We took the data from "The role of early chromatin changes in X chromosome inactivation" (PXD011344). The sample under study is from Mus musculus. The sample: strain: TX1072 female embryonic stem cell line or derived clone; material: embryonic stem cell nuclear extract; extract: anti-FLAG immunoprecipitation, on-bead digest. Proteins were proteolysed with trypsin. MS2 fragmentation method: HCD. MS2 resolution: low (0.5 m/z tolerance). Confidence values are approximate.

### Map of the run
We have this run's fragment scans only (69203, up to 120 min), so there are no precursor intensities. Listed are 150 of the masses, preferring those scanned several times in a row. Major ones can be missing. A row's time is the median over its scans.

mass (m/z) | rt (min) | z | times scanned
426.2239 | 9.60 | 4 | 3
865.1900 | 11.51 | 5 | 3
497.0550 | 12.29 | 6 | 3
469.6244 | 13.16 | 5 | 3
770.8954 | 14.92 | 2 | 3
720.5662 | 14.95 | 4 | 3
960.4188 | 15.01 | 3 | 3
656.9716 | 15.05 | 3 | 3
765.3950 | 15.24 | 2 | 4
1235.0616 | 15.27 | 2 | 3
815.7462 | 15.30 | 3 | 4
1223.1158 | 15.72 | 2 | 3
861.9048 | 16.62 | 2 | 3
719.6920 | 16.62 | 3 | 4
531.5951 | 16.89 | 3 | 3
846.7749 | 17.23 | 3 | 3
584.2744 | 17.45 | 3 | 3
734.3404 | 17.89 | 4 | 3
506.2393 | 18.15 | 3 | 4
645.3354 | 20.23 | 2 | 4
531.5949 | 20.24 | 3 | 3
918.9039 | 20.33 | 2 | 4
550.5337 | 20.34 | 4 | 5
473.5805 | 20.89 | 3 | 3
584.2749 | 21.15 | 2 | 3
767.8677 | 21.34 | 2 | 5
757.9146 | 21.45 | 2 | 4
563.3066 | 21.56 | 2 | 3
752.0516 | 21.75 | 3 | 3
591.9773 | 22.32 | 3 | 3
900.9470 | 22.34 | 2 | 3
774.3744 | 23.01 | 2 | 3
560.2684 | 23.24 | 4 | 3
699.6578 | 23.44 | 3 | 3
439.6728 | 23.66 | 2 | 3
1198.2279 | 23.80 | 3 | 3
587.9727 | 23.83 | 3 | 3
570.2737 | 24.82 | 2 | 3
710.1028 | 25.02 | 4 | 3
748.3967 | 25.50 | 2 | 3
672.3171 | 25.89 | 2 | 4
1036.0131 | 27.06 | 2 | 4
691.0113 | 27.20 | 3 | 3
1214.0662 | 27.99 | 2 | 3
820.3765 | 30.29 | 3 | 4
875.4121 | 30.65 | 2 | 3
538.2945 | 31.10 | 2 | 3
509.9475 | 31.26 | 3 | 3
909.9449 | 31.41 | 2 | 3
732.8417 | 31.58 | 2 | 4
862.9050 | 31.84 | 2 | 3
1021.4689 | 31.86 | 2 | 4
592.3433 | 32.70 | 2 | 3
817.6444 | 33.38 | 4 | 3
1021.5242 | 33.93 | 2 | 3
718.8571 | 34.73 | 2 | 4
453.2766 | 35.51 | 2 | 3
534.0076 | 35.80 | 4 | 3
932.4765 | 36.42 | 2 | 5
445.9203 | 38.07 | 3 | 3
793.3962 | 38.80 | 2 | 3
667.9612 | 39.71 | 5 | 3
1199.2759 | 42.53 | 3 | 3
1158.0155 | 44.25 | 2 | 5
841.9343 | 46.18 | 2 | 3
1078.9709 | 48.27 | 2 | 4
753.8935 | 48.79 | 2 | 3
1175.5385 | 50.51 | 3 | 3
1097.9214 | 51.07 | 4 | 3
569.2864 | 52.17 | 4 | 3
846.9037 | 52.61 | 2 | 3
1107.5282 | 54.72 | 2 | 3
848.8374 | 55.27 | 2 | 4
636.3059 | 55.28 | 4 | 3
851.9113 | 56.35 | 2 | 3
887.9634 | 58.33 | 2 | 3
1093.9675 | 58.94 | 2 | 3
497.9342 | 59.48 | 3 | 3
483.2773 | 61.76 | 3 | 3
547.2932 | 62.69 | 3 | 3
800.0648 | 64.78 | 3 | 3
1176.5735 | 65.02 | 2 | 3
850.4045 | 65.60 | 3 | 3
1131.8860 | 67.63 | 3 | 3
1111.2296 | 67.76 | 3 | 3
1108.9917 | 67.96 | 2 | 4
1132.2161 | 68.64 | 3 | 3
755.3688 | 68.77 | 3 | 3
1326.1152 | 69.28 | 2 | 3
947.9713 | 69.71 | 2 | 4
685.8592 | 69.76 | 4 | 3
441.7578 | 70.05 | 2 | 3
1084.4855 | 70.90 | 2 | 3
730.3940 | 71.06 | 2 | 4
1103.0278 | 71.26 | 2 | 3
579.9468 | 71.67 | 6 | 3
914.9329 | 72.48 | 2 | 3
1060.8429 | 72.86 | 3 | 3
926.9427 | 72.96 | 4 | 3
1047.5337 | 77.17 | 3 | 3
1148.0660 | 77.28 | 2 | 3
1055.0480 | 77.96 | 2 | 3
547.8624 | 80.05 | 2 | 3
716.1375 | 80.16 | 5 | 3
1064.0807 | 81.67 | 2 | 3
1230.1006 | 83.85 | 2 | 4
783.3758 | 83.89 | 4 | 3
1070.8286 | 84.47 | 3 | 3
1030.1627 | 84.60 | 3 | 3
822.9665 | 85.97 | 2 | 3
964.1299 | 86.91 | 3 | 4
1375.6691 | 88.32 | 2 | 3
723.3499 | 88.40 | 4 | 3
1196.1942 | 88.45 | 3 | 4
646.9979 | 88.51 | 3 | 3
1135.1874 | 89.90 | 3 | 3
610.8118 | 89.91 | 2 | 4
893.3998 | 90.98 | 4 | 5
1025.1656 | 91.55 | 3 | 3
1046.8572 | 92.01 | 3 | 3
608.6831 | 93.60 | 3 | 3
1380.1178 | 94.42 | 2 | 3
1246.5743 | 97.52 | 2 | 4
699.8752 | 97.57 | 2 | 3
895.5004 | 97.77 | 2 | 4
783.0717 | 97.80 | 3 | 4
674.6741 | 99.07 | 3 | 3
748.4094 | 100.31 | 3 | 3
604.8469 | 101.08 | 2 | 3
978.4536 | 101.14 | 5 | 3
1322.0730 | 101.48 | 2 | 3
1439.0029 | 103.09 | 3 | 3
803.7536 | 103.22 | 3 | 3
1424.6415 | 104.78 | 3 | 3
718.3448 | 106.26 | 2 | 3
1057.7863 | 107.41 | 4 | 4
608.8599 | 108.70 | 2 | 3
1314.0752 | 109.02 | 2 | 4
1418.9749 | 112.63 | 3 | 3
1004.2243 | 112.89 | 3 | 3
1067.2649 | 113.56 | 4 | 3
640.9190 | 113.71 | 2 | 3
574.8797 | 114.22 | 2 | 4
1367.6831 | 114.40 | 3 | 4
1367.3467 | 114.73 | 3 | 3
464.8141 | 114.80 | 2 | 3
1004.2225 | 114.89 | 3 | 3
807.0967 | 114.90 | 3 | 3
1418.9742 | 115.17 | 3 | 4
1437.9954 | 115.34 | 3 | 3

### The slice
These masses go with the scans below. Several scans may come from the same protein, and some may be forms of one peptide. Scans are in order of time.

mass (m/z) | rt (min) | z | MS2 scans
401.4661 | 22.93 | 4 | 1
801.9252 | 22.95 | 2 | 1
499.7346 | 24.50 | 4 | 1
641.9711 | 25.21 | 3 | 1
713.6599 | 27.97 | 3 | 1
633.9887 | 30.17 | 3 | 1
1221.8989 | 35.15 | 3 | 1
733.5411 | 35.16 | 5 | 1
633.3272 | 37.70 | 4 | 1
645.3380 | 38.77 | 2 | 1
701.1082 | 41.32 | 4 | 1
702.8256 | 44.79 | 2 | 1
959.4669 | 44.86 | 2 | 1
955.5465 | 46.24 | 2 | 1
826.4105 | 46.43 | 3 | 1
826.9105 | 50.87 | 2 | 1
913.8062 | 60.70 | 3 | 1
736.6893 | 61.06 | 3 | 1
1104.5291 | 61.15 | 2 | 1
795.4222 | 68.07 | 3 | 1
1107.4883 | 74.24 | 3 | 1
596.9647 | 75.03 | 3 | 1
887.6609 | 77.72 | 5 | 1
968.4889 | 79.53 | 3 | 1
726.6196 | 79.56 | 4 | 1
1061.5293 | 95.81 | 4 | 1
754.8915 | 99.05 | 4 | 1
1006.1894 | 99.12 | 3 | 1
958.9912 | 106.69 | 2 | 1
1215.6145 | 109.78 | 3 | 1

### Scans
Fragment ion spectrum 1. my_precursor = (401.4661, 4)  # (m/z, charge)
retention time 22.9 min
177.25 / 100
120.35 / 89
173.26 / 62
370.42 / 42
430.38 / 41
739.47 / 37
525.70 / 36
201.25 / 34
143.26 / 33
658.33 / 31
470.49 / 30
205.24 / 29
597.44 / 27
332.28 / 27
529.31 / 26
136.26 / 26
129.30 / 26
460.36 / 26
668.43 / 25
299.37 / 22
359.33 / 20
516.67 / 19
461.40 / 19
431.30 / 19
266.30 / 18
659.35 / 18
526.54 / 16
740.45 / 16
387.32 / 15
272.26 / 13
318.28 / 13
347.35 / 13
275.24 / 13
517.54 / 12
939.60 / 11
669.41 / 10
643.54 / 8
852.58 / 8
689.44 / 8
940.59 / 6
ID: GFLSMQSLAAHKGQK 99%
Peak identities: y2 at 275.24 | y3 at 332.28 | y4 at 460.36 | y5 at 597.44 | y5(2+) at 299.37 | y6 at 668.43 | y7 at 739.47 | y7(2+) at 370.42 | y8 at 852.58 | y9 at 939.60 | y9(2+) at 470.49 | y12(2+) at 643.54 | b2 at 205.24 | b3 at 318.28 | b4-H2O at 387.32 | a2 at 177.25 | y6 13C at 669.41 | y7 13C at 740.45 | y9 13C at 940.59

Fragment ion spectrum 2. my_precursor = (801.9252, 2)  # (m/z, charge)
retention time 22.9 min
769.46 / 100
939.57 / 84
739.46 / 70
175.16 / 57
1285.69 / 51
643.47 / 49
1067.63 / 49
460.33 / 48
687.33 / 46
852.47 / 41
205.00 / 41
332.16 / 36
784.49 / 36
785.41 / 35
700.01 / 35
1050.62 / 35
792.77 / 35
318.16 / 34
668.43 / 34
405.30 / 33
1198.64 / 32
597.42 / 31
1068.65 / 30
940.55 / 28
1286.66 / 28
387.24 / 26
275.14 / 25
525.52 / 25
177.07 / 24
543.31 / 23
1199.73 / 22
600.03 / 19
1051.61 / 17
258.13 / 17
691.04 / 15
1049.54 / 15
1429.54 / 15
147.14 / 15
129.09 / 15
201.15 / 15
The same neutral mass as scan 1, at another charge and at about the same time. Recurring here: scan 1's y3, y4, y5, y6, y7, y8, y9 and y12(2+).
ID: GFLSMQSLAAHKGQK 99%
Peak identities: y1 at 147.14 | y2 at 275.14 | y3 at 332.16 | y4 at 460.33 | y5 at 597.42 | y6 at 668.43 | y7 at 739.46 | y8 at 852.47 | y9 at 939.57 | y10 at 1067.63 | y11 at 1198.64 | y11(2+) at 600.03 | y12 at 1285.69 | y12(2+) at 643.47 | y13(2+) at 700.01 | b2 at 205.00 | b3 at 318.16 | b4 at 405.30 | y1-H2O at 129.09 | y2-NH3 at 258.13 | y10-H2O at 1049.54 | y10-NH3 at 1050.62 | y10-H2O(2+) at 525.52 | y13-H2O(2+) at 691.04 | b4-H2O at 387.24 | a2 at 177.07 | p-H2O(2+) at 792.77 | y9 13C at 940.55 | y10-NH3 13C at 1051.61 | y10 13C at 1068.65 | y11 13C at 1199.73 | y12 13C at 1286.66

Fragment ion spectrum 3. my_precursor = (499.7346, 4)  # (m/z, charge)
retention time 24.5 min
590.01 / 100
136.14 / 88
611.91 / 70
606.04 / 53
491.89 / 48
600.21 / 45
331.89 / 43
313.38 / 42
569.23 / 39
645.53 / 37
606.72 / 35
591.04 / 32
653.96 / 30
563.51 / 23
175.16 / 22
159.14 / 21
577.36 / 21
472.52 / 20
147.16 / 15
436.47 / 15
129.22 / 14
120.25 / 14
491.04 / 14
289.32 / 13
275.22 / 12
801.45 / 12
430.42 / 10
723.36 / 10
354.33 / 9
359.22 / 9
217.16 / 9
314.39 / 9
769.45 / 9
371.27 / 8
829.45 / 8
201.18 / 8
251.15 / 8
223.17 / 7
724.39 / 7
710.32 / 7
ID: YQREIQGSYMDMYRR 99%
Peak identities: y1 at 175.16 | y9(2+) at 590.01 | y10(2+) at 653.96 | y11(2+) at 710.32 | y13(3+) at 569.23 | y14(3+) at 611.91 | b4 at 577.36 | b4(2+) at 289.32 | b9(2+) at 563.51 | y5-NH3 at 723.36 | b2-NH3 at 275.22 | b6-NH3 at 801.45 | y4(2+) or y2-H2O at 313.38 | y10(3+) or y6(2+) at 436.47 | immonium Y at 136.14

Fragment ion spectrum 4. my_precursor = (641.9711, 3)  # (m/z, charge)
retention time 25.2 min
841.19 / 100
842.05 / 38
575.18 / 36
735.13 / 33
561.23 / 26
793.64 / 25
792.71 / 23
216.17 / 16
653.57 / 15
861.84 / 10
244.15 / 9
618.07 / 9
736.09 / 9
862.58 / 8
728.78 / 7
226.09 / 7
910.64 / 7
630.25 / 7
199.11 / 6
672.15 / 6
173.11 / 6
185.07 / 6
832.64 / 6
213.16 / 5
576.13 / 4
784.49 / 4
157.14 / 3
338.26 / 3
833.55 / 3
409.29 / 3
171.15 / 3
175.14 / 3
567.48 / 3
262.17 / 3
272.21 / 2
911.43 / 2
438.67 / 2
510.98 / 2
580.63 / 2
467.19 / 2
ID: NEPDYATLYYREHPR 99%
Peak identities: y1 at 175.14 | y2 at 272.21 | y3 at 409.29 | y7(2+) at 510.98 | y8(2+) at 567.48 | y9(2+) at 618.07 | y10(2+) at 653.57 | y11(2+) at 735.13 | y12(2+) at 792.71 | y13(2+) at 841.19 | y13(3+) at 561.23 | b2 at 244.15 | y1-H2O at 157.14 | b2-H2O at 226.09 | a2 at 216.17

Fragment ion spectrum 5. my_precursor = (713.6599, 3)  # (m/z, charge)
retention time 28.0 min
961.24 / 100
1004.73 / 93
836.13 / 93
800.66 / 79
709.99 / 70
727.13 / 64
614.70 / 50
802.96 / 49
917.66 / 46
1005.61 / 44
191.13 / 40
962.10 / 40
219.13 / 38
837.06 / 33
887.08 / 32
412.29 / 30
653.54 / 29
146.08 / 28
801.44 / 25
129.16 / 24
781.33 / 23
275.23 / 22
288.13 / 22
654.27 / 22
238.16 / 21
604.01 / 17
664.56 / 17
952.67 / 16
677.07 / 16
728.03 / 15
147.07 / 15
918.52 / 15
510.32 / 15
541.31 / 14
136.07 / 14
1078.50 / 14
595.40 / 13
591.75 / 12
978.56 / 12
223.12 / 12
ID: MSSYAFFVQTC[+47.9847]REEHKK 85%
Peak identities: y2 at 275.23 | y3 at 412.29 | y4 at 541.31 | y8 at 1078.50 | y9(2+) at 604.01 | y10(2+) at 653.54 | y11(2+) at 727.13 | y12(2+) at 800.66 | y13(2+) at 836.13 | y14(2+) at 917.66 | y15(2+) at 961.24 | y16(2+) at 1004.73 | b2 at 219.13 | y1-H2O at 129.16 | b3-H2O at 288.13 | a2 at 191.13 | immonium Y at 136.07

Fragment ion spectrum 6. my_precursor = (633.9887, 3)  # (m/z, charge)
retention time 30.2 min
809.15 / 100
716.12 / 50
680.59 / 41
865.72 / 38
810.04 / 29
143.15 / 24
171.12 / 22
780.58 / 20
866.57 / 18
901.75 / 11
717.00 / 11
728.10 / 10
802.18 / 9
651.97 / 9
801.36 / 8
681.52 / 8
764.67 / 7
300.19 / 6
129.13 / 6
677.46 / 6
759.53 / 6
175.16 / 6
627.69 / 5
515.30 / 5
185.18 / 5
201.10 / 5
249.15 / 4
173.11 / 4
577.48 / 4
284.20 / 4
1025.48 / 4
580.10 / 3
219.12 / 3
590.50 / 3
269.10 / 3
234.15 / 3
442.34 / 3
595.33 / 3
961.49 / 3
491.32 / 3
ID: GLLGEAGGSEAREGAEQLR 99%
Peak identities: y1 at 175.16 | y7 at 802.18 | y9(2+) at 515.30 | y12(2+) at 651.97 | y13(2+) at 680.59 | y14(2+) at 716.12 | y15(2+) at 780.58 | y16(2+) at 809.15 | y17(2+) at 865.72 | y17(3+) at 577.48 | b2 at 171.12 | b3 at 284.20 | a2 at 143.15 | a5 at 442.34

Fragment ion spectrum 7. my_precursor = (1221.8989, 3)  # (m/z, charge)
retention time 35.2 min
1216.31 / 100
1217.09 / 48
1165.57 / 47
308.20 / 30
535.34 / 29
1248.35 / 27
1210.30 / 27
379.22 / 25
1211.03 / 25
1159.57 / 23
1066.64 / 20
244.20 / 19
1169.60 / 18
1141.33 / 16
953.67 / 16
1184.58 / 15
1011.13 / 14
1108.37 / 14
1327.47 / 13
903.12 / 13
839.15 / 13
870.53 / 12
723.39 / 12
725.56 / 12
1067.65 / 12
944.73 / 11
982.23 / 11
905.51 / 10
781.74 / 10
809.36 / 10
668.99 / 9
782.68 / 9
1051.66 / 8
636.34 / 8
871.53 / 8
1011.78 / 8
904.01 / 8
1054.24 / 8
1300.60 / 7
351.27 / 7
ID: LGHASTNQSDTSHLLNQTGGSSGEDCPVFSTPGHPK 99%
Peak identities: y2 at 244.20 | y5 at 535.34 | y6 at 636.34 | y7 at 723.39 | y8 at 870.53 | y10 at 1066.64 | y11 at 1169.60 | y21(2+) at 1051.66 | y22(2+) at 1108.37 | y26(2+) at 1327.47 | y34(3+) at 1165.57 | y35(3+) at 1184.58 | b3 at 308.20 | b4 at 379.22 | b8 at 809.36 | b13(2+) at 668.99 | b14(2+) at 725.56 | b16(2+) at 839.15 | b17(2+) at 903.12 | b18(2+) at 953.67 | b19(2+) at 982.23 | b21(2+) at 1054.24 | b25(2+) at 1248.35 | b18-H2O(2+) at 944.73 | a4 at 351.27 | p-H2O(3+) at 1216.31 | y8 13C at 871.53 | y10 13C at 1067.65

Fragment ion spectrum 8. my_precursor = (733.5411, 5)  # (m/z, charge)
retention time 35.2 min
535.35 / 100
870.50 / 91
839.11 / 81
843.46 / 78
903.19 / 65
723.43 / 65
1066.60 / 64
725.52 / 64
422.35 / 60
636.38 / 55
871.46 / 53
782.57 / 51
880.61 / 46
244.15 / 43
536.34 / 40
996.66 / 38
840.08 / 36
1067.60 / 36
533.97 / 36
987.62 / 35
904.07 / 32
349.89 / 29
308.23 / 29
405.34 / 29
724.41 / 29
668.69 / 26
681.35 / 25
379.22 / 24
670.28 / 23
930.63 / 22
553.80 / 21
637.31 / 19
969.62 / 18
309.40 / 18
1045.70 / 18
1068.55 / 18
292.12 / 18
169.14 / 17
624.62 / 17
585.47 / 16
Same neutral mass as scan 7, in a different charge state and at about the same time. The peaks in common include scan 7's b16(2+), b17(2+), y2, y5, y6, y7, y8 and y10.
ID: LGHASTNQSDTSHLLNQTGGSSGEDCPVFSTPGHPK 90%
Peak identities: y2 at 244.15 | y5 at 535.35 | y6 at 636.38 | y7 at 723.43 | y8 at 870.50 | y9 at 969.62 | y10 at 1066.60 | y10(2+) at 533.97 | y11(2+) at 585.47 | y19(2+) at 930.63 | b3 at 308.23 | b4 at 379.22 | b7 at 681.35 | b8(2+) at 405.34 | b14(2+) at 725.52 | b16(2+) at 839.11 | b17(2+) at 903.19 | y5 13C at 536.34 | y6 13C at 637.31 | y7 13C at 724.41 | y8 13C at 871.46 | y10 13C at 1067.60

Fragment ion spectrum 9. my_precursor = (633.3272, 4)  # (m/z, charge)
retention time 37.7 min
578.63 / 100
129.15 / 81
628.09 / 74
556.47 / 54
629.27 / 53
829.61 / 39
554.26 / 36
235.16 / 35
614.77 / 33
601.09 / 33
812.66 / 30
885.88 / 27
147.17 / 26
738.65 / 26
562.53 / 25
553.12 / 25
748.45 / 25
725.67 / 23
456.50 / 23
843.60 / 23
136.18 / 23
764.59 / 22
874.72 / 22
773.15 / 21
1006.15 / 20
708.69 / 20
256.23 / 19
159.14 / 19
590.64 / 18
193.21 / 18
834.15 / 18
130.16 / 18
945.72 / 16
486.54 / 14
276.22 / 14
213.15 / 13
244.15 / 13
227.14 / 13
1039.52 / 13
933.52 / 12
ID: GYPHWPARVDEVPDGAVKPPTNK 90%
Peak identities: y1 at 147.17 | y5 at 556.47 | y9(2+) at 456.50 | y11(2+) at 562.53 | y18(2+) at 945.72 | b10(2+) at 590.64 | b16(2+) at 874.72 | y1-H2O at 129.15 | a2 at 193.21 | b6 or y20(3+) at 738.65 | immonium Y at 136.18 | immonium W at 159.14

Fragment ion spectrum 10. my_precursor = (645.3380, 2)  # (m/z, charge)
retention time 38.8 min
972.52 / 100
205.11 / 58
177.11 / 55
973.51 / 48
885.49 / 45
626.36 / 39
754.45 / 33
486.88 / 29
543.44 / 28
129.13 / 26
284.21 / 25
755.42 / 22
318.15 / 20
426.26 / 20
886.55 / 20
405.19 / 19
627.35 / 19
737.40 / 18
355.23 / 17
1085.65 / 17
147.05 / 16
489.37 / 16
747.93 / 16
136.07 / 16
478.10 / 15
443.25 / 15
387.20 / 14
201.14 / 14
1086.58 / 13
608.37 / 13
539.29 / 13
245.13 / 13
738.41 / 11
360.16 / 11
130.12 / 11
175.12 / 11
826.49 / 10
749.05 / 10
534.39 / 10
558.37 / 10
Compared with scan 1, this peptide measures about 313.17 Da lighter. Recurring here: scan 1's b2 and b3. Moved by the same mass: that scan's y4 to 147.05 (y1 here), y5 to 284.21 (y2 here), y6 to 355.23 (y3 here), y7 to 426.26 (y4 here), y8 to 539.29 (y5 here).
ID: GFLSMQSLAAHK 99%
Peak identities: y1 at 147.05 | y2 at 284.21 | y3 at 355.23 | y4 at 426.26 | y5 at 539.29 | y6 at 626.36 | y7 at 754.45 | y8 at 885.49 | y8(2+) at 443.25 | y9 at 972.52 | y9(2+) at 486.88 | y10 at 1085.65 | y10(2+) at 543.44 | b2 at 205.11 | b3 at 318.15 | b4 at 405.19 | y1-H2O at 129.13 | y7-NH3 at 737.40 | b4-H2O at 387.20 | a2 at 177.11 | y6 13C at 627.35 | y7-NH3 13C at 738.41 | y8 13C at 886.55 | y9 13C at 973.51 | y10 13C at 1086.58

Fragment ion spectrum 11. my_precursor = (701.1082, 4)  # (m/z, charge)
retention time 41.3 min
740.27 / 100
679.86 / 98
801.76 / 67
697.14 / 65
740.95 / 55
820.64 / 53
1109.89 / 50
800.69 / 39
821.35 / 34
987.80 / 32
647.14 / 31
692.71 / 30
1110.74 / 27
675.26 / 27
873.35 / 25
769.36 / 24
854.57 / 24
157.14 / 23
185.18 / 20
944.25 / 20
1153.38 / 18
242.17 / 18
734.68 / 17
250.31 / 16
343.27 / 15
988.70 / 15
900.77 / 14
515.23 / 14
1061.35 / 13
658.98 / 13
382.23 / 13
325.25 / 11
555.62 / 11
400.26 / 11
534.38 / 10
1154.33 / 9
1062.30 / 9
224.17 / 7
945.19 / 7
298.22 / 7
ID: SPGTGPSPFSSSLGHINHLGGSLDRAPR 99%
Peak identities: y4(2+) at 250.31 | y12(2+) at 647.14 | y14(3+) at 515.23 | y15(2+) at 800.69 | y15(3+) at 534.38 | y17(2+) at 900.77 | y18(2+) at 944.25 | y19(2+) at 987.80 | y19(3+) at 658.98 | y20(2+) at 1061.35 | y21(2+) at 1109.89 | y21(3+) at 740.27 | y22(2+) at 1153.38 | y22(3+) at 769.36 | y23(3+) at 801.76 | y26(3+) at 873.35 | b2 at 185.18 | b3 at 242.17 | b5 at 400.26 | b22(3+) at 692.71 | b3-H2O at 224.17 | b5-H2O at 382.23 | a2 or y1-H2O at 157.14 | b4-H2O or y3-H2O at 325.25 | y3 or b4 at 343.27 | y24(3+) or b25(3+) at 820.64 | y8-NH3 or y25(3+) at 854.57

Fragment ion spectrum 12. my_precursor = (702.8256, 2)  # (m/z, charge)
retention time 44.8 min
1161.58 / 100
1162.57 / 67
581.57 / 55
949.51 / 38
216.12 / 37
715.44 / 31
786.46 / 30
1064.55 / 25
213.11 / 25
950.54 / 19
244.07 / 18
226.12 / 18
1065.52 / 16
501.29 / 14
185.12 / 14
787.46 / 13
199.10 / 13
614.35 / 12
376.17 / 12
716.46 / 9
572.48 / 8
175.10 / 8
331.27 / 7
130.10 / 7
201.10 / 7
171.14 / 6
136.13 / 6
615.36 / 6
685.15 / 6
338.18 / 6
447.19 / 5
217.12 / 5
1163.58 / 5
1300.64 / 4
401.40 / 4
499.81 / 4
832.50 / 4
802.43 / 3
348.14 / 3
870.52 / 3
Relative to scan 4, this peptide measures about 519.25 Da lighter. Shared peaks include scan 4's b2 and y1. Moved by the same mass, divided by the ion's charge: that scan's y13(2+) to 581.57 (y9(2+) here).
ID: NEPDYATLYYR 99%
Peak identities: y1 at 175.10 | y2 at 338.18 | y3 at 501.29 | y4 at 614.35 | y5 at 715.44 | y6 at 786.46 | y7 at 949.51 | y8 at 1064.55 | y9 at 1161.58 | y9(2+) at 581.57 | b2 at 244.07 | y9-H2O(2+) at 572.48 | b2-H2O at 226.12 | a2 at 216.12 | immonium Y at 136.13 | y4 13C at 615.36 | y5 13C at 716.46 | y6 13C at 787.46 | y7 13C at 950.54 | y8 13C at 1065.52 | y9 13C at 1162.57

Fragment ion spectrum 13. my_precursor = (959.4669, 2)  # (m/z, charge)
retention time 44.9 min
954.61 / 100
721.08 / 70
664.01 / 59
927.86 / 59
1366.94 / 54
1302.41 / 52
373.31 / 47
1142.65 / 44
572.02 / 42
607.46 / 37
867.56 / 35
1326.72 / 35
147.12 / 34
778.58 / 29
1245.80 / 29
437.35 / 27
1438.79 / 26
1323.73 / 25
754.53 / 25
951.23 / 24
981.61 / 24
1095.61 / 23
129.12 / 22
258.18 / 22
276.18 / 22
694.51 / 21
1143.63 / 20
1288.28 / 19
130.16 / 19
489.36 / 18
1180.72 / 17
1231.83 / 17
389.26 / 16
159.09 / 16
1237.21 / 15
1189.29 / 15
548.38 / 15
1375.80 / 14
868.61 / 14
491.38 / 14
ID: unidentified

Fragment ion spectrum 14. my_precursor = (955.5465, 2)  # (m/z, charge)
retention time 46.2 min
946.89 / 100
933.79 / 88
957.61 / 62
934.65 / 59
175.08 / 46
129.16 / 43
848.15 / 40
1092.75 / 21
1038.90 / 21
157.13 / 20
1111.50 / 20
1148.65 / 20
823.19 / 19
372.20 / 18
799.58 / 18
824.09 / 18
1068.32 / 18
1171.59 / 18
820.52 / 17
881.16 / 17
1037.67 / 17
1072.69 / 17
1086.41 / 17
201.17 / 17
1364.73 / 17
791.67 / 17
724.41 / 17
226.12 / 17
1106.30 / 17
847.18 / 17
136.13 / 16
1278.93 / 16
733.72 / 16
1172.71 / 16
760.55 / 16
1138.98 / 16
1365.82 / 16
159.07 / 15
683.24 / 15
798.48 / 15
ID: LSINTPNSRQPLTITVR 90%
Peak identities: y1 at 175.08 | y7 at 799.58 | b2 at 201.17 | b10 at 1111.50 | y1-H2O at 157.13 | y12-NH3 at 1364.73 | p-H2O(2+) at 946.89 | y12-NH3 13C at 1365.82

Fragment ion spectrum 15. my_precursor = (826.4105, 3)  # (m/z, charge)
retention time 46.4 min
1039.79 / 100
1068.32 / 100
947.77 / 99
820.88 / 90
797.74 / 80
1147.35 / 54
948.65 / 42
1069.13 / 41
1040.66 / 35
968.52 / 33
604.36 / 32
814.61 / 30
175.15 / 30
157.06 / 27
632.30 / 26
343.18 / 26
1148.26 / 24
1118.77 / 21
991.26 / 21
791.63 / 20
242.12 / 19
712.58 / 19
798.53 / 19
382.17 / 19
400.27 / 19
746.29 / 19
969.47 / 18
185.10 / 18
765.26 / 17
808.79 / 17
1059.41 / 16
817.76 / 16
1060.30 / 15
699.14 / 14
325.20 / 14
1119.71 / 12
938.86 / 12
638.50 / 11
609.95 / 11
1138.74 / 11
Relative to scan 11, this peptide measures about 324.19 Da lighter. The peaks in common include scan 11's b2, b3 and b5. Shifted by that mass, divided by the ion's charge: scan 11's y15(2+) to 638.50 (y12(2+) here), y21(2+) to 947.77 (y18(2+) here), y21(3+) to 632.30 (y18(3+) here), y22(2+) to 991.26 (y19(2+) here), y26(3+) to 765.26 (y23(3+) here).
ID: SPGTGPSPFSSSLGHINHLGGSLDR 99%
Peak identities: y1 at 175.15 | y6 at 604.36 | y9 at 968.52 | y11(2+) at 609.95 | y12(2+) at 638.50 | y18(2+) at 947.77 | y18(3+) at 632.30 | y19(2+) at 991.26 | y20(2+) at 1039.79 | y21(2+) at 1068.32 | y21(3+) at 712.58 | y22(2+) at 1118.77 | y23(2+) at 1147.35 | y23(3+) at 765.26 | y24(3+) at 797.74 | b2 at 185.10 | b3 at 242.12 | b4 at 343.18 | b5 at 400.27 | b15(2+) at 699.14 | b4-H2O at 325.20 | b5-H2O at 382.17 | a2 or y1-H2O at 157.06 | y22(3+) or b16-H2O(2+) at 746.29 | y9 13C at 969.47

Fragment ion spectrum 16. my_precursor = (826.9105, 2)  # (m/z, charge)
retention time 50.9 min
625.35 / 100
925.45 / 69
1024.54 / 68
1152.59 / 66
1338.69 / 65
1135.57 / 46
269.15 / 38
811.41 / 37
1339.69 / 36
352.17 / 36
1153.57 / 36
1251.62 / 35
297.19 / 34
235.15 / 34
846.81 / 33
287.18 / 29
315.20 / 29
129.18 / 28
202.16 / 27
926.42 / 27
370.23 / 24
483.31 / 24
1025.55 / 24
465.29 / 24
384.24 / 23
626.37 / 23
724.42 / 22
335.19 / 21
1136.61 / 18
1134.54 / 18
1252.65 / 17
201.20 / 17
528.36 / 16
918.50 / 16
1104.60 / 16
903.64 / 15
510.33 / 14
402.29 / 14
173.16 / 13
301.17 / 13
ID: GGSISVQVNSVKFDSE 99%
Peak identities: y2 at 235.15 | y5 at 625.35 | y6 at 724.42 | y7 at 811.41 | y8 at 925.45 | y9 at 1024.54 | y10 at 1152.59 | y11 at 1251.62 | y12 at 1338.69 | b3 at 202.16 | b4 at 315.20 | b5 at 402.29 | y10-H2O at 1134.54 | y10-NH3 at 1135.57 | b4-H2O at 297.19 | b5-H2O at 384.24 | b6-H2O at 483.31 | a4 at 287.18 | y8 13C at 926.42 | y9 13C at 1025.55 | y10-NH3 13C at 1136.61 | y10 13C at 1153.57 | y11 13C at 1252.65 | y12 13C at 1339.69

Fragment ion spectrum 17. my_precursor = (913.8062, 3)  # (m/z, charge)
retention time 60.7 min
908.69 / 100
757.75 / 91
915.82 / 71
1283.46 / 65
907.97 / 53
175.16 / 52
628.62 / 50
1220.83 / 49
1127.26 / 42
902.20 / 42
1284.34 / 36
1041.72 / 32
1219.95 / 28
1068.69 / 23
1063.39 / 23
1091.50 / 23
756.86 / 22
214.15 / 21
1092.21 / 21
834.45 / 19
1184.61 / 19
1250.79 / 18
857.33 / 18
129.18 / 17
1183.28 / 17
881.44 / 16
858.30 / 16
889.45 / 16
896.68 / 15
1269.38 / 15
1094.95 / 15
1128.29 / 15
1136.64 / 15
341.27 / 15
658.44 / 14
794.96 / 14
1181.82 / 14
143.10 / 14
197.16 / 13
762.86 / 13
ID: GLLGEAGGSEAREGAEQLRAELLQER 90%
Peak identities: y1 at 175.16 | y9 at 1127.26 | y10(2+) at 628.62 | y13(2+) at 756.86 | y24(3+) at 857.33 | b21(2+) at 1041.72 | b25(2+) at 1283.46 | y20-NH3(2+) or y20-H2O(2+) at 1091.50 | y23-NH3(2+) or y23-H2O(2+) at 1219.95 | p-H2O(3+) at 907.97 | y9 13C at 1128.29

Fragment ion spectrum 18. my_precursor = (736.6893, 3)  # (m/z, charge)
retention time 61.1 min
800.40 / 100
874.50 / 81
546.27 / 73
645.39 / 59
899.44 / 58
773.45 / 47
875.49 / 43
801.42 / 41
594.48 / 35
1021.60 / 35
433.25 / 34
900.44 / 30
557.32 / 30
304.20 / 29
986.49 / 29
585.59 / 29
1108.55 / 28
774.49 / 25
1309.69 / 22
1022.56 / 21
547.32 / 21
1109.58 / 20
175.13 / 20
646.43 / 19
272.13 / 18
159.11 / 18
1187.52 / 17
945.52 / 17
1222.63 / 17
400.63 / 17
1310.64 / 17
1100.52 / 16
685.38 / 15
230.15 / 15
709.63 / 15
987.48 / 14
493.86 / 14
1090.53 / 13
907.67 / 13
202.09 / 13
ID: RDLGDQDVSNSFTQVLEER 99%
Peak identities: y1 at 175.13 | y2 at 304.20 | y3 at 433.25 | y4 at 546.27 | y5 at 645.39 | y6 at 773.45 | y7 at 874.50 | y8 at 1021.60 | y9 at 1108.55 | y10 at 1222.63 | y11 at 1309.69 | b2 at 272.13 | b5 at 557.32 | b6 at 685.38 | b7 at 800.40 | b7(2+) at 400.63 | b8 at 899.44 | b9 at 986.49 | b9(2+) at 493.86 | b10 at 1100.52 | b11 at 1187.52 | b11(2+) at 594.48 | b11-H2O(2+) at 585.59 | b13-H2O(2+) at 709.63 | y4 13C at 547.32 | y5 13C at 646.43 | y6 13C at 774.49 | b7 13C at 801.42 | y7 13C at 875.49 | b8 13C at 900.44 | b9 13C at 987.48 | y8 13C at 1022.56 | y9 13C at 1109.58 | y11 13C at 1310.64

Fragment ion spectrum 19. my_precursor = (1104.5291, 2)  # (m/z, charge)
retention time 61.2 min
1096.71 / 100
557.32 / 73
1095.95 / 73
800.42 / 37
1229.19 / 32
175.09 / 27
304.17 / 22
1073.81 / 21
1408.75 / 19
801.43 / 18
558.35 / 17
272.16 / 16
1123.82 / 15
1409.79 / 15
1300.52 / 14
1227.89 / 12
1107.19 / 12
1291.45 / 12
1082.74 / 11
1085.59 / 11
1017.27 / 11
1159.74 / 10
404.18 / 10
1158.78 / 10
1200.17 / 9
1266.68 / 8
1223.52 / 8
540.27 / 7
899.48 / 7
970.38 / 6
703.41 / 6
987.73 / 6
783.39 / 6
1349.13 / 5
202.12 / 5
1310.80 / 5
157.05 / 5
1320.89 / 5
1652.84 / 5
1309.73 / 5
The same neutral mass as scan 18, in a different charge state and at about the same time. Recurring here: scan 18's b2, b5, b7, b8, y1, y2 and y11.
ID: RDLGDQDVSNSFTQVLEER 90%
Peak identities: y1 at 175.09 | y2 at 304.17 | y11 at 1309.73 | y12 at 1408.75 | b2 at 272.16 | b5 at 557.32 | b7 at 800.42 | b8 at 899.48 | y1-H2O at 157.05 | b5-NH3 at 540.27 | b7-NH3 at 783.39 | p-H2O(2+) at 1095.95 | b5 13C at 558.35 | b7 13C at 801.43 | y12 13C at 1409.79

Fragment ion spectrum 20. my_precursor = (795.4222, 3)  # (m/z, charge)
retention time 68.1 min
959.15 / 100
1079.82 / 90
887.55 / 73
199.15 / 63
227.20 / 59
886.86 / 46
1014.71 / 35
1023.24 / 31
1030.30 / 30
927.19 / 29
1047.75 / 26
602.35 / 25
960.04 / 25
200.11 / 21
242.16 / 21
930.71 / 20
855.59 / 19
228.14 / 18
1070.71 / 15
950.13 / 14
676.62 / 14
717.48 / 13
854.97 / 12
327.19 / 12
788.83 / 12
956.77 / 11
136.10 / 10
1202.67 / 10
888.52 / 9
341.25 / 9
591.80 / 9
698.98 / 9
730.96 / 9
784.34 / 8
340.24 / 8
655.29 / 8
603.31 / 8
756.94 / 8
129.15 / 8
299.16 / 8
ID: IILQGSPVVQM[+15.9949]AEDAVDGERLK 90%
Peak identities: y5 at 602.35 | y6 at 717.48 | y8 at 887.55 | y11 at 1202.67 | y14(2+) at 788.83 | y16(2+) at 886.86 | y17(2+) at 930.71 | y18(2+) at 959.15 | y19(2+) at 1023.24 | y20(2+) at 1079.82 | b2 at 227.20 | b3 at 340.24 | y1-H2O at 129.15 | y2-H2O at 242.16 | y18-H2O(2+) at 950.13 | y20-H2O(2+) at 1070.71 | a2 at 199.15 | b11(2+) or y16(3+) at 591.80 | y5 13C at 603.31 | y8 13C at 888.52

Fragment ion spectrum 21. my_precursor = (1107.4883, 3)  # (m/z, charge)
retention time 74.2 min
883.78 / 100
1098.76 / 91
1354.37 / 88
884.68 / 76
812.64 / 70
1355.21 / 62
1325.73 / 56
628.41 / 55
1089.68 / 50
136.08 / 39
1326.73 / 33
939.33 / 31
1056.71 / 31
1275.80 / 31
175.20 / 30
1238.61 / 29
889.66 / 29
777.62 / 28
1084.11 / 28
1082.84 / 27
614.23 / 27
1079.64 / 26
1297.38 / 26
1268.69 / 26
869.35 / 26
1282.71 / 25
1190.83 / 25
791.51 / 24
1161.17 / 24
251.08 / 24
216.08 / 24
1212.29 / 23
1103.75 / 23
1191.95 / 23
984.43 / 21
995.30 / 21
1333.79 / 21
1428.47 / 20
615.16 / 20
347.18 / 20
ID: unidentified

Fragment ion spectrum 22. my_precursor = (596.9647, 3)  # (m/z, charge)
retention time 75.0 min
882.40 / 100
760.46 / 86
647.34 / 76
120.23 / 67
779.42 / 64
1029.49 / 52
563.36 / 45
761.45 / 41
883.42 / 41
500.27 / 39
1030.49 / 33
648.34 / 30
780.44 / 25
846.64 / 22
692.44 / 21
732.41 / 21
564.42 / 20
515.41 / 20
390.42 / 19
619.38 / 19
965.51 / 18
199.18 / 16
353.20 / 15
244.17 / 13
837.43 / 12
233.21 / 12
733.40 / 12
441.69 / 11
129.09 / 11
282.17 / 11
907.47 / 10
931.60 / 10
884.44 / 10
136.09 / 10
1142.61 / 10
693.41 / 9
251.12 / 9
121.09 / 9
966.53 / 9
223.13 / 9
ID: PPSAFFLFCSEYRPK 99%
Peak identities: y2 at 244.17 | y4 at 563.36 | y5 at 692.44 | y6 at 779.42 | y6(2+) at 390.42 | y7 at 882.40 | y7(2+) at 441.69 | y8 at 1029.49 | y8(2+) at 515.41 | y9 at 1142.61 | y14(2+) at 846.64 | b3 at 282.17 | b4 at 353.20 | b5 at 500.27 | b6 at 647.34 | b7 at 760.46 | b8 at 907.47 | y1-H2O at 129.09 | y14-H2O(2+) at 837.43 | a6 at 619.38 | immonium F at 120.23 | immonium Y at 136.09 | y4 13C at 564.42 | b6 13C at 648.34 | y5 13C at 693.41 | b7 13C at 761.45 | y6 13C at 780.44 | y7 13C at 883.42 | y8 13C at 1030.49

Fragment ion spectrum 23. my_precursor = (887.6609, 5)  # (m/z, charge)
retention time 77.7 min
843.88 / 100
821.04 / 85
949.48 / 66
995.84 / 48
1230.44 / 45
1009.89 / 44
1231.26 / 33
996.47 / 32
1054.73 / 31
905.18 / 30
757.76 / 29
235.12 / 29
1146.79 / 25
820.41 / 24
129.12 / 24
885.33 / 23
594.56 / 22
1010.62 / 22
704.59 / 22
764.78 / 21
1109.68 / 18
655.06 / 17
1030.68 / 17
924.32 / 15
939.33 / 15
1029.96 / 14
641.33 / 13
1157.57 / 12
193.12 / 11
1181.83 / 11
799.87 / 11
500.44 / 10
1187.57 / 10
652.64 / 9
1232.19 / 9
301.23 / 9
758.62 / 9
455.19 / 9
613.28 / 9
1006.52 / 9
ID: GYPHWPARVDEVPDGAVKPPTN[+0.9840]KLPIFFFGTHETAFLGPK 15%; alternatively GYPHWPARVDEVPDGAVKPPTNKLPIFFFGTHETAFLGPK isolated at M+1 10%; alternatively GYPHWPAR[+0.9840]VDEVPDGAVKPPTNKLPIFFFGTHETAFLGPK 5%
Peak identities under the best match: y3 at 301.23 | y9(2+) at 500.44 | y11 at 1157.57 | y14(2+) at 799.87 | y16(2+) at 905.18 | y22(2+) at 1230.44 | y22(3+) at 821.04 | y26(3+) at 939.33 | y28(3+) at 1009.89 | b4 at 455.19 | b5 at 641.33 | b11(2+) at 655.06 | b12(2+) at 704.59 | b17(2+) at 924.32 | b21(3+) at 757.76 | y1-H2O at 129.12 | a2 at 193.12 | a5 at 613.28

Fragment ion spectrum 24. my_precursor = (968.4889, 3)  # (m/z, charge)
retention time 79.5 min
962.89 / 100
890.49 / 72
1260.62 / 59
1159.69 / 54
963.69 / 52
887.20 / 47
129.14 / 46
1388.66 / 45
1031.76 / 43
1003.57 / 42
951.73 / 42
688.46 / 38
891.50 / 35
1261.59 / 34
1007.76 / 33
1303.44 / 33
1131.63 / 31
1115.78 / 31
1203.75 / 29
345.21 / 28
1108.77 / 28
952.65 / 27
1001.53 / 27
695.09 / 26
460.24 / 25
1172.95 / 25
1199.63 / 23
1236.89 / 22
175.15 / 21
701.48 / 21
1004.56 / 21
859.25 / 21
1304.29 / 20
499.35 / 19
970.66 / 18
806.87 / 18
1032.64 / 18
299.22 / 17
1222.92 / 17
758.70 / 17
ID: KGISLNMEQWSQLKEQISDIDDAVR 99%
Peak identities: y1 at 175.15 | y3 at 345.21 | y4 at 460.24 | y6 at 688.46 | y8 at 890.49 | y9 at 1003.57 | y10 at 1131.63 | y11 at 1260.62 | y12(2+) at 695.09 | y15(2+) at 859.25 | y22(2+) at 1303.44 | b3 at 299.22 | b5 at 499.35 | b9 at 1001.53 | b13(2+) at 758.70 | b15(2+) at 887.20 | b17(2+) at 1007.76 | b19(2+) at 1108.77 | b21(2+) at 1222.92 | b18(3+) or b12(2+) at 701.48 | y14-H2O(2+) or y14-NH3(2+) at 806.87 | y12 or y24(2+) at 1388.66 | p-H2O(3+) at 962.89 | y8 13C at 891.50 | y9 13C at 1004.56 | y11 13C at 1261.59

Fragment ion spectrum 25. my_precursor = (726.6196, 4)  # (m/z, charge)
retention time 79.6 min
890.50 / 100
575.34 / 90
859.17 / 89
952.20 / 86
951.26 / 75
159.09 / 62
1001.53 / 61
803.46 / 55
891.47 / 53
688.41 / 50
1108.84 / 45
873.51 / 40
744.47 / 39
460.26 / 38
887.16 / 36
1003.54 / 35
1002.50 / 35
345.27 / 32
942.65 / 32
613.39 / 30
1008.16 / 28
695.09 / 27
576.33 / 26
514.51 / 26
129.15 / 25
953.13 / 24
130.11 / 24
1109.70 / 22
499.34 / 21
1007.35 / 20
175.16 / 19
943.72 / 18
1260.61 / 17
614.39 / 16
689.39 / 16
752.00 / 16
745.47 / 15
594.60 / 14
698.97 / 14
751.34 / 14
The same neutral mass as scan 24, at another charge and at about the same time. Shared peaks include that scan's y3, y4, y6, y8, y9, y11, y12(2+) and y15(2+).
ID: KGISLNMEQWSQLKEQISDIDDAVR 99%
Peak identities: y1 at 175.16 | y3 at 345.27 | y4 at 460.26 | y5 at 575.34 | y6 at 688.41 | y7 at 803.46 | y8 at 890.50 | y9 at 1003.54 | y11 at 1260.61 | y12(2+) at 695.09 | y13(2+) at 751.34 | y15(2+) at 859.17 | y16(2+) at 952.20 | b5 at 499.34 | b6 at 613.39 | b7 at 744.47 | b8 at 873.51 | b9 at 1001.53 | b10(2+) at 594.60 | b15(2+) at 887.16 | b16(2+) at 951.26 | b19(2+) at 1108.84 | immonium W at 159.09 | y5 13C at 576.33 | b6 13C at 614.39 | y6 13C at 689.39 | b7 13C at 745.47 | y8 13C at 891.47 | b9 13C at 1002.50

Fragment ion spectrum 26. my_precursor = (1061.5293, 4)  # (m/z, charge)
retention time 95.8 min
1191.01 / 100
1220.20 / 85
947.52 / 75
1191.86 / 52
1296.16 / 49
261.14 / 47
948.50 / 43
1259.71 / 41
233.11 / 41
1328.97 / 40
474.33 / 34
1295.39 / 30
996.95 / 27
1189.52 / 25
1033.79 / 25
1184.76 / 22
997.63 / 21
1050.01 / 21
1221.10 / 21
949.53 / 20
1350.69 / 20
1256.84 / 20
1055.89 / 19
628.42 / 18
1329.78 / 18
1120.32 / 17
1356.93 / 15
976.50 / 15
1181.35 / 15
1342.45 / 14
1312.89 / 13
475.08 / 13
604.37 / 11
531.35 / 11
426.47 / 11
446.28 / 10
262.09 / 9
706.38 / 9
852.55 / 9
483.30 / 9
ID: IFVGGLSPDTPEEKIREYFGGFGEVESIELPMDNKTNK 90%
Peak identities: y5 at 604.37 | y8 at 947.52 | y10 at 1189.52 | y29(3+) at 1120.32 | y31(3+) at 1191.01 | y35(3+) at 1295.39 | b5 at 474.33 | b13 at 1342.45 | a2 at 233.11 | a5 at 446.28 | y2 or b2 at 261.14 | y8 13C at 948.50

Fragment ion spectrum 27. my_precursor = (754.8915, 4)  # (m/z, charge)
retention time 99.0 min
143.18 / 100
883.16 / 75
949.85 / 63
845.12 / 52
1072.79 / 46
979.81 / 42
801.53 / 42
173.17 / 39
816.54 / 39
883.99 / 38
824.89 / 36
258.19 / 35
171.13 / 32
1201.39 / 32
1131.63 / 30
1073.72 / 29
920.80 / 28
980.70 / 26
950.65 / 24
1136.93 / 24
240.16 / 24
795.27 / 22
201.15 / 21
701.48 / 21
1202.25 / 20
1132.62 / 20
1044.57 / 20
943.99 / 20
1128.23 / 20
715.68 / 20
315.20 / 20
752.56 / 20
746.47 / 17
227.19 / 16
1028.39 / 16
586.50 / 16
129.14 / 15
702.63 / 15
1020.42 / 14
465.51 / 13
ID: GISLNMEQWSQLKEQISDIDDAVRKL 99%
Peak identities: y5 at 586.50 | y6 at 701.48 | y7 at 816.54 | y8(2+) at 465.51 | y9 at 1044.57 | y10 at 1131.63 | y17(2+) at 979.81 | y18(2+) at 1072.79 | y18(3+) at 715.68 | y19(2+) at 1136.93 | y20(2+) at 1201.39 | y20(3+) at 801.53 | y21(3+) at 845.12 | y22(3+) at 883.16 | y23(3+) at 920.80 | y24(3+) at 949.85 | b2 at 171.13 | b3 at 258.19 | b3-H2O at 240.16 | a2 at 143.18 | y10 13C at 1132.62

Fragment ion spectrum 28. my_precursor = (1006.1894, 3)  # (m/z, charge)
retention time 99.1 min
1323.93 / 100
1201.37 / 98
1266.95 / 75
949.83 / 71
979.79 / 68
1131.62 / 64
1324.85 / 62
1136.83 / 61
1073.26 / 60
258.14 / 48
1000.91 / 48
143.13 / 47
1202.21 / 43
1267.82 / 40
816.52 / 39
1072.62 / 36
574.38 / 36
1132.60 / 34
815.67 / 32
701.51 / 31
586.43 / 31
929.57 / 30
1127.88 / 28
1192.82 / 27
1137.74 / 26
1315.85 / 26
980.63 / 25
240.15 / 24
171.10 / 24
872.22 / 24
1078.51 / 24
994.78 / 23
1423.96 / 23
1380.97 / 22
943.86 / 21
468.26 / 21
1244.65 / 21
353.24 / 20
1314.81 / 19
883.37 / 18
Same neutral mass as scan 27, in a different charge state and at about the same time. Recurring here: that scan's y6, y7, y10, y17(2+), y18(2+), y19(2+), y20(2+) and y24(3+).
ID: GISLNMEQWSQLKEQISDIDDAVRKL 99%
Peak identities: y5 at 586.43 | y6 at 701.51 | y7 at 816.52 | y8 at 929.57 | y10 at 1131.62 | y11 at 1244.65 | y14(2+) at 815.67 | y15(2+) at 872.22 | y17(2+) at 979.79 | y18(2+) at 1072.62 | y19(2+) at 1136.83 | y20(2+) at 1201.37 | y21(2+) at 1266.95 | y22(2+) at 1323.93 | y24(2+) at 1423.96 | y24(3+) at 949.83 | b2 at 171.10 | b3 at 258.14 | y19-H2O(2+) at 1127.88 | y22-H2O(2+) at 1314.81 | b3-H2O at 240.15 | b4-H2O at 353.24 | b5-NH3 at 468.26 | a2 at 143.13 | y10 13C at 1132.60

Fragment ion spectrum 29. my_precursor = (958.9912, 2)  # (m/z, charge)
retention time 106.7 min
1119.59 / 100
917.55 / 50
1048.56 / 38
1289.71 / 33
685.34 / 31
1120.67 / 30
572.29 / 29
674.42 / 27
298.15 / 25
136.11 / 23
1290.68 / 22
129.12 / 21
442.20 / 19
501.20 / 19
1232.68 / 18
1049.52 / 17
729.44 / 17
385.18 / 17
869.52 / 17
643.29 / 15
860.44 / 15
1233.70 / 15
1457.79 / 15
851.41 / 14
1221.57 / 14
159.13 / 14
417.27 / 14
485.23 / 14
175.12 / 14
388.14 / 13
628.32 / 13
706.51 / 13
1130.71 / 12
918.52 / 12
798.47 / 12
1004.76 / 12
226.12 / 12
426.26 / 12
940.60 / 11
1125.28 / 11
ID: [+42.0106]-ATTSGPAGIAMGSVGSLLER 99%
Peak identities: y1 at 175.12 | y3 at 417.27 | y6 at 674.42 | y8 at 860.44 | y9 at 917.55 | y10 at 1048.56 | y11 at 1119.59 | y12 at 1232.68 | y13 at 1289.71 | y15 at 1457.79 | y15(2+) at 729.44 | b7 at 628.32 | b8 at 685.34 | b9 at 798.47 | b10 at 869.52 | b3-H2O at 298.15 | b4-H2O at 385.18 | b5-H2O at 442.20 | b10-H2O at 851.41 | y9 13C at 918.52 | y10 13C at 1049.52 | y11 13C at 1120.67 | y12 13C at 1233.70 | y13 13C at 1290.68

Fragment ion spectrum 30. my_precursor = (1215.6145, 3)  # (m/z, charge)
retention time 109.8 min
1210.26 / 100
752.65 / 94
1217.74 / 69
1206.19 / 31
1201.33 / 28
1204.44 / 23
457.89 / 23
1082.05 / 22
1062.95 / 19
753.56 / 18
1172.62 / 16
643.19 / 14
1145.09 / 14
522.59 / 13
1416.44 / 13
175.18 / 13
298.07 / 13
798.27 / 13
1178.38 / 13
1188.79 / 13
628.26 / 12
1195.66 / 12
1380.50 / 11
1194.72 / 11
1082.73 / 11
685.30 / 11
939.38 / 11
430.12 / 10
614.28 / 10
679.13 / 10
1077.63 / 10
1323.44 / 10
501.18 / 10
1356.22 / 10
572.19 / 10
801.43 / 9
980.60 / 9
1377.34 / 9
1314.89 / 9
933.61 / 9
Compared with scan 29, this peptide measures about 1727.85 Da heavier. The peaks in common include that scan's b7, b8, b9 and y1.
ID: [+42.0106]-ATTSGPAGIAMGSVGSLLERQDFSPEELRAALAGSR 90%
Peak identities: y1 at 175.18 | y8 at 801.43 | y9(2+) at 457.89 | y10(2+) at 522.59 | y11 at 1172.62 | y13(2+) at 679.13 | y14(2+) at 752.65 | y25(2+) at 1323.44 | b7 at 628.26 | b8 at 685.30 | b9 at 798.27 | b23(2+) at 1145.09 | b24(2+) at 1188.79 | b3-H2O at 298.07

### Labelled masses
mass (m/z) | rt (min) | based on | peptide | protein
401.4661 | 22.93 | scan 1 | GFLSMQSLAAHKGQK | N4bp3
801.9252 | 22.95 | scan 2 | GFLSMQSLAAHKGQK | N4bp3
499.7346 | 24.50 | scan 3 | YQREIQGSYMDMYRR | N4bp3
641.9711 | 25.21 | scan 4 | NEPDYATLYYREHPR | N4bp3
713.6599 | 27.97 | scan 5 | MSSYAFFVQTC[+47.9847]REEHKK | Hmgb1 (or a close relative)
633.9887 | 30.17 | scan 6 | GLLGEAGGSEAREGAEQLR | N4bp3
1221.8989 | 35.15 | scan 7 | LGHASTNQSDTSHLLNQTGGSSGEDCPVFSTPGHPK | Rbm27
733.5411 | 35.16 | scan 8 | LGHASTNQSDTSHLLNQTGGSSGEDCPVFSTPGHPK | Rbm27
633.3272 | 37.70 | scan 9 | GYPHWPARVDEVPDGAVKPPTNK | Psip1
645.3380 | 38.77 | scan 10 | GFLSMQSLAAHK | N4bp3
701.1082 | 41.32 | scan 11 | SPGTGPSPFSSSLGHINHLGGSLDRAPR | N4bp3
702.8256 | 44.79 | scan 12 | NEPDYATLYYR | N4bp3
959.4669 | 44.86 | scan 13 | no label | -
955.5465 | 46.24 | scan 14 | LSINTPNSRQPLTITVR | C3
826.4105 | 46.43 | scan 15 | SPGTGPSPFSSSLGHINHLGGSLDR | N4bp3
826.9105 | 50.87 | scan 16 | GGSISVQVNSVKFDSE | Nolc1
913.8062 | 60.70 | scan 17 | GLLGEAGGSEAREGAEQLRAELLQER | N4bp3
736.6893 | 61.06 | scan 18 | RDLGDQDVSNSFTQVLEER | N4bp3
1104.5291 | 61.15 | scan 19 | RDLGDQDVSNSFTQVLEER | N4bp3
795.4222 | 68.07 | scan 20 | IILQGSPVVQM[+15.9949]AEDAVDGERLK | C3
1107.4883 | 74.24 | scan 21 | no label | -
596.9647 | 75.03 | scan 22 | PPSAFFLFCSEYRPK | Hmgb1
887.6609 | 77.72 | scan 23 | GYPHWPARVDEVPDGAVKPPTN[+0.9840]KLPIFFFGTHETAFLGPK (only a guess) | Psip1, if the peptide is right
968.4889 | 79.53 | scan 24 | KGISLNMEQWSQLKEQISDIDDAVR | Sub1
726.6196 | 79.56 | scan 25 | KGISLNMEQWSQLKEQISDIDDAVR | Sub1
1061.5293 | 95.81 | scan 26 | IFVGGLSPDTPEEKIREYFGGFGEVESIELPMDNKTNK | Hnrnpd
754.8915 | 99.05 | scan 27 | GISLNMEQWSQLKEQISDIDDAVRKL | Sub1
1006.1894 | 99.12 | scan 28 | GISLNMEQWSQLKEQISDIDDAVRKL | Sub1
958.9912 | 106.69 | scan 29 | [+42.0106]-ATTSGPAGIAMGSVGSLLER | N4bp3
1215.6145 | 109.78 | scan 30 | [+42.0106]-ATTSGPAGIAMGSVGSLLERQDFSPEELRAALAGSR | N4bp3

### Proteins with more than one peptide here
- Scans 1, 2, 3, 4, 6, 10, 11, 12, 15, 17, 18, 19, 29 and 30: 12 peptides of NEDD4-binding protein 3 (N4bp3, Q8C7U1). These scans cover residues 2-37, 75-89, 123-137, 194-221, 264-282, 444-469 and 496-510 of its 537 residues.
- Scans 5 and 22: 2 peptides of High mobility group protein B1 (Hmgb1, P63158). These scans cover residues 13-29 and 98-112 of its 215 residues. 1 of the peptides could also come from a close relative.
- Scans 14 and 20: 2 peptides of Complement C3 (C3, P01027). These scans cover residues 409-425 and 980-1001 of its 1663 residues.
- Scans 24, 25, 27 and 28: 2 peptides of Activated RNA polymerase II transcriptional coactivator p15 (Sub1, P11031). These scans cover residues 101-127 of its 127 residues.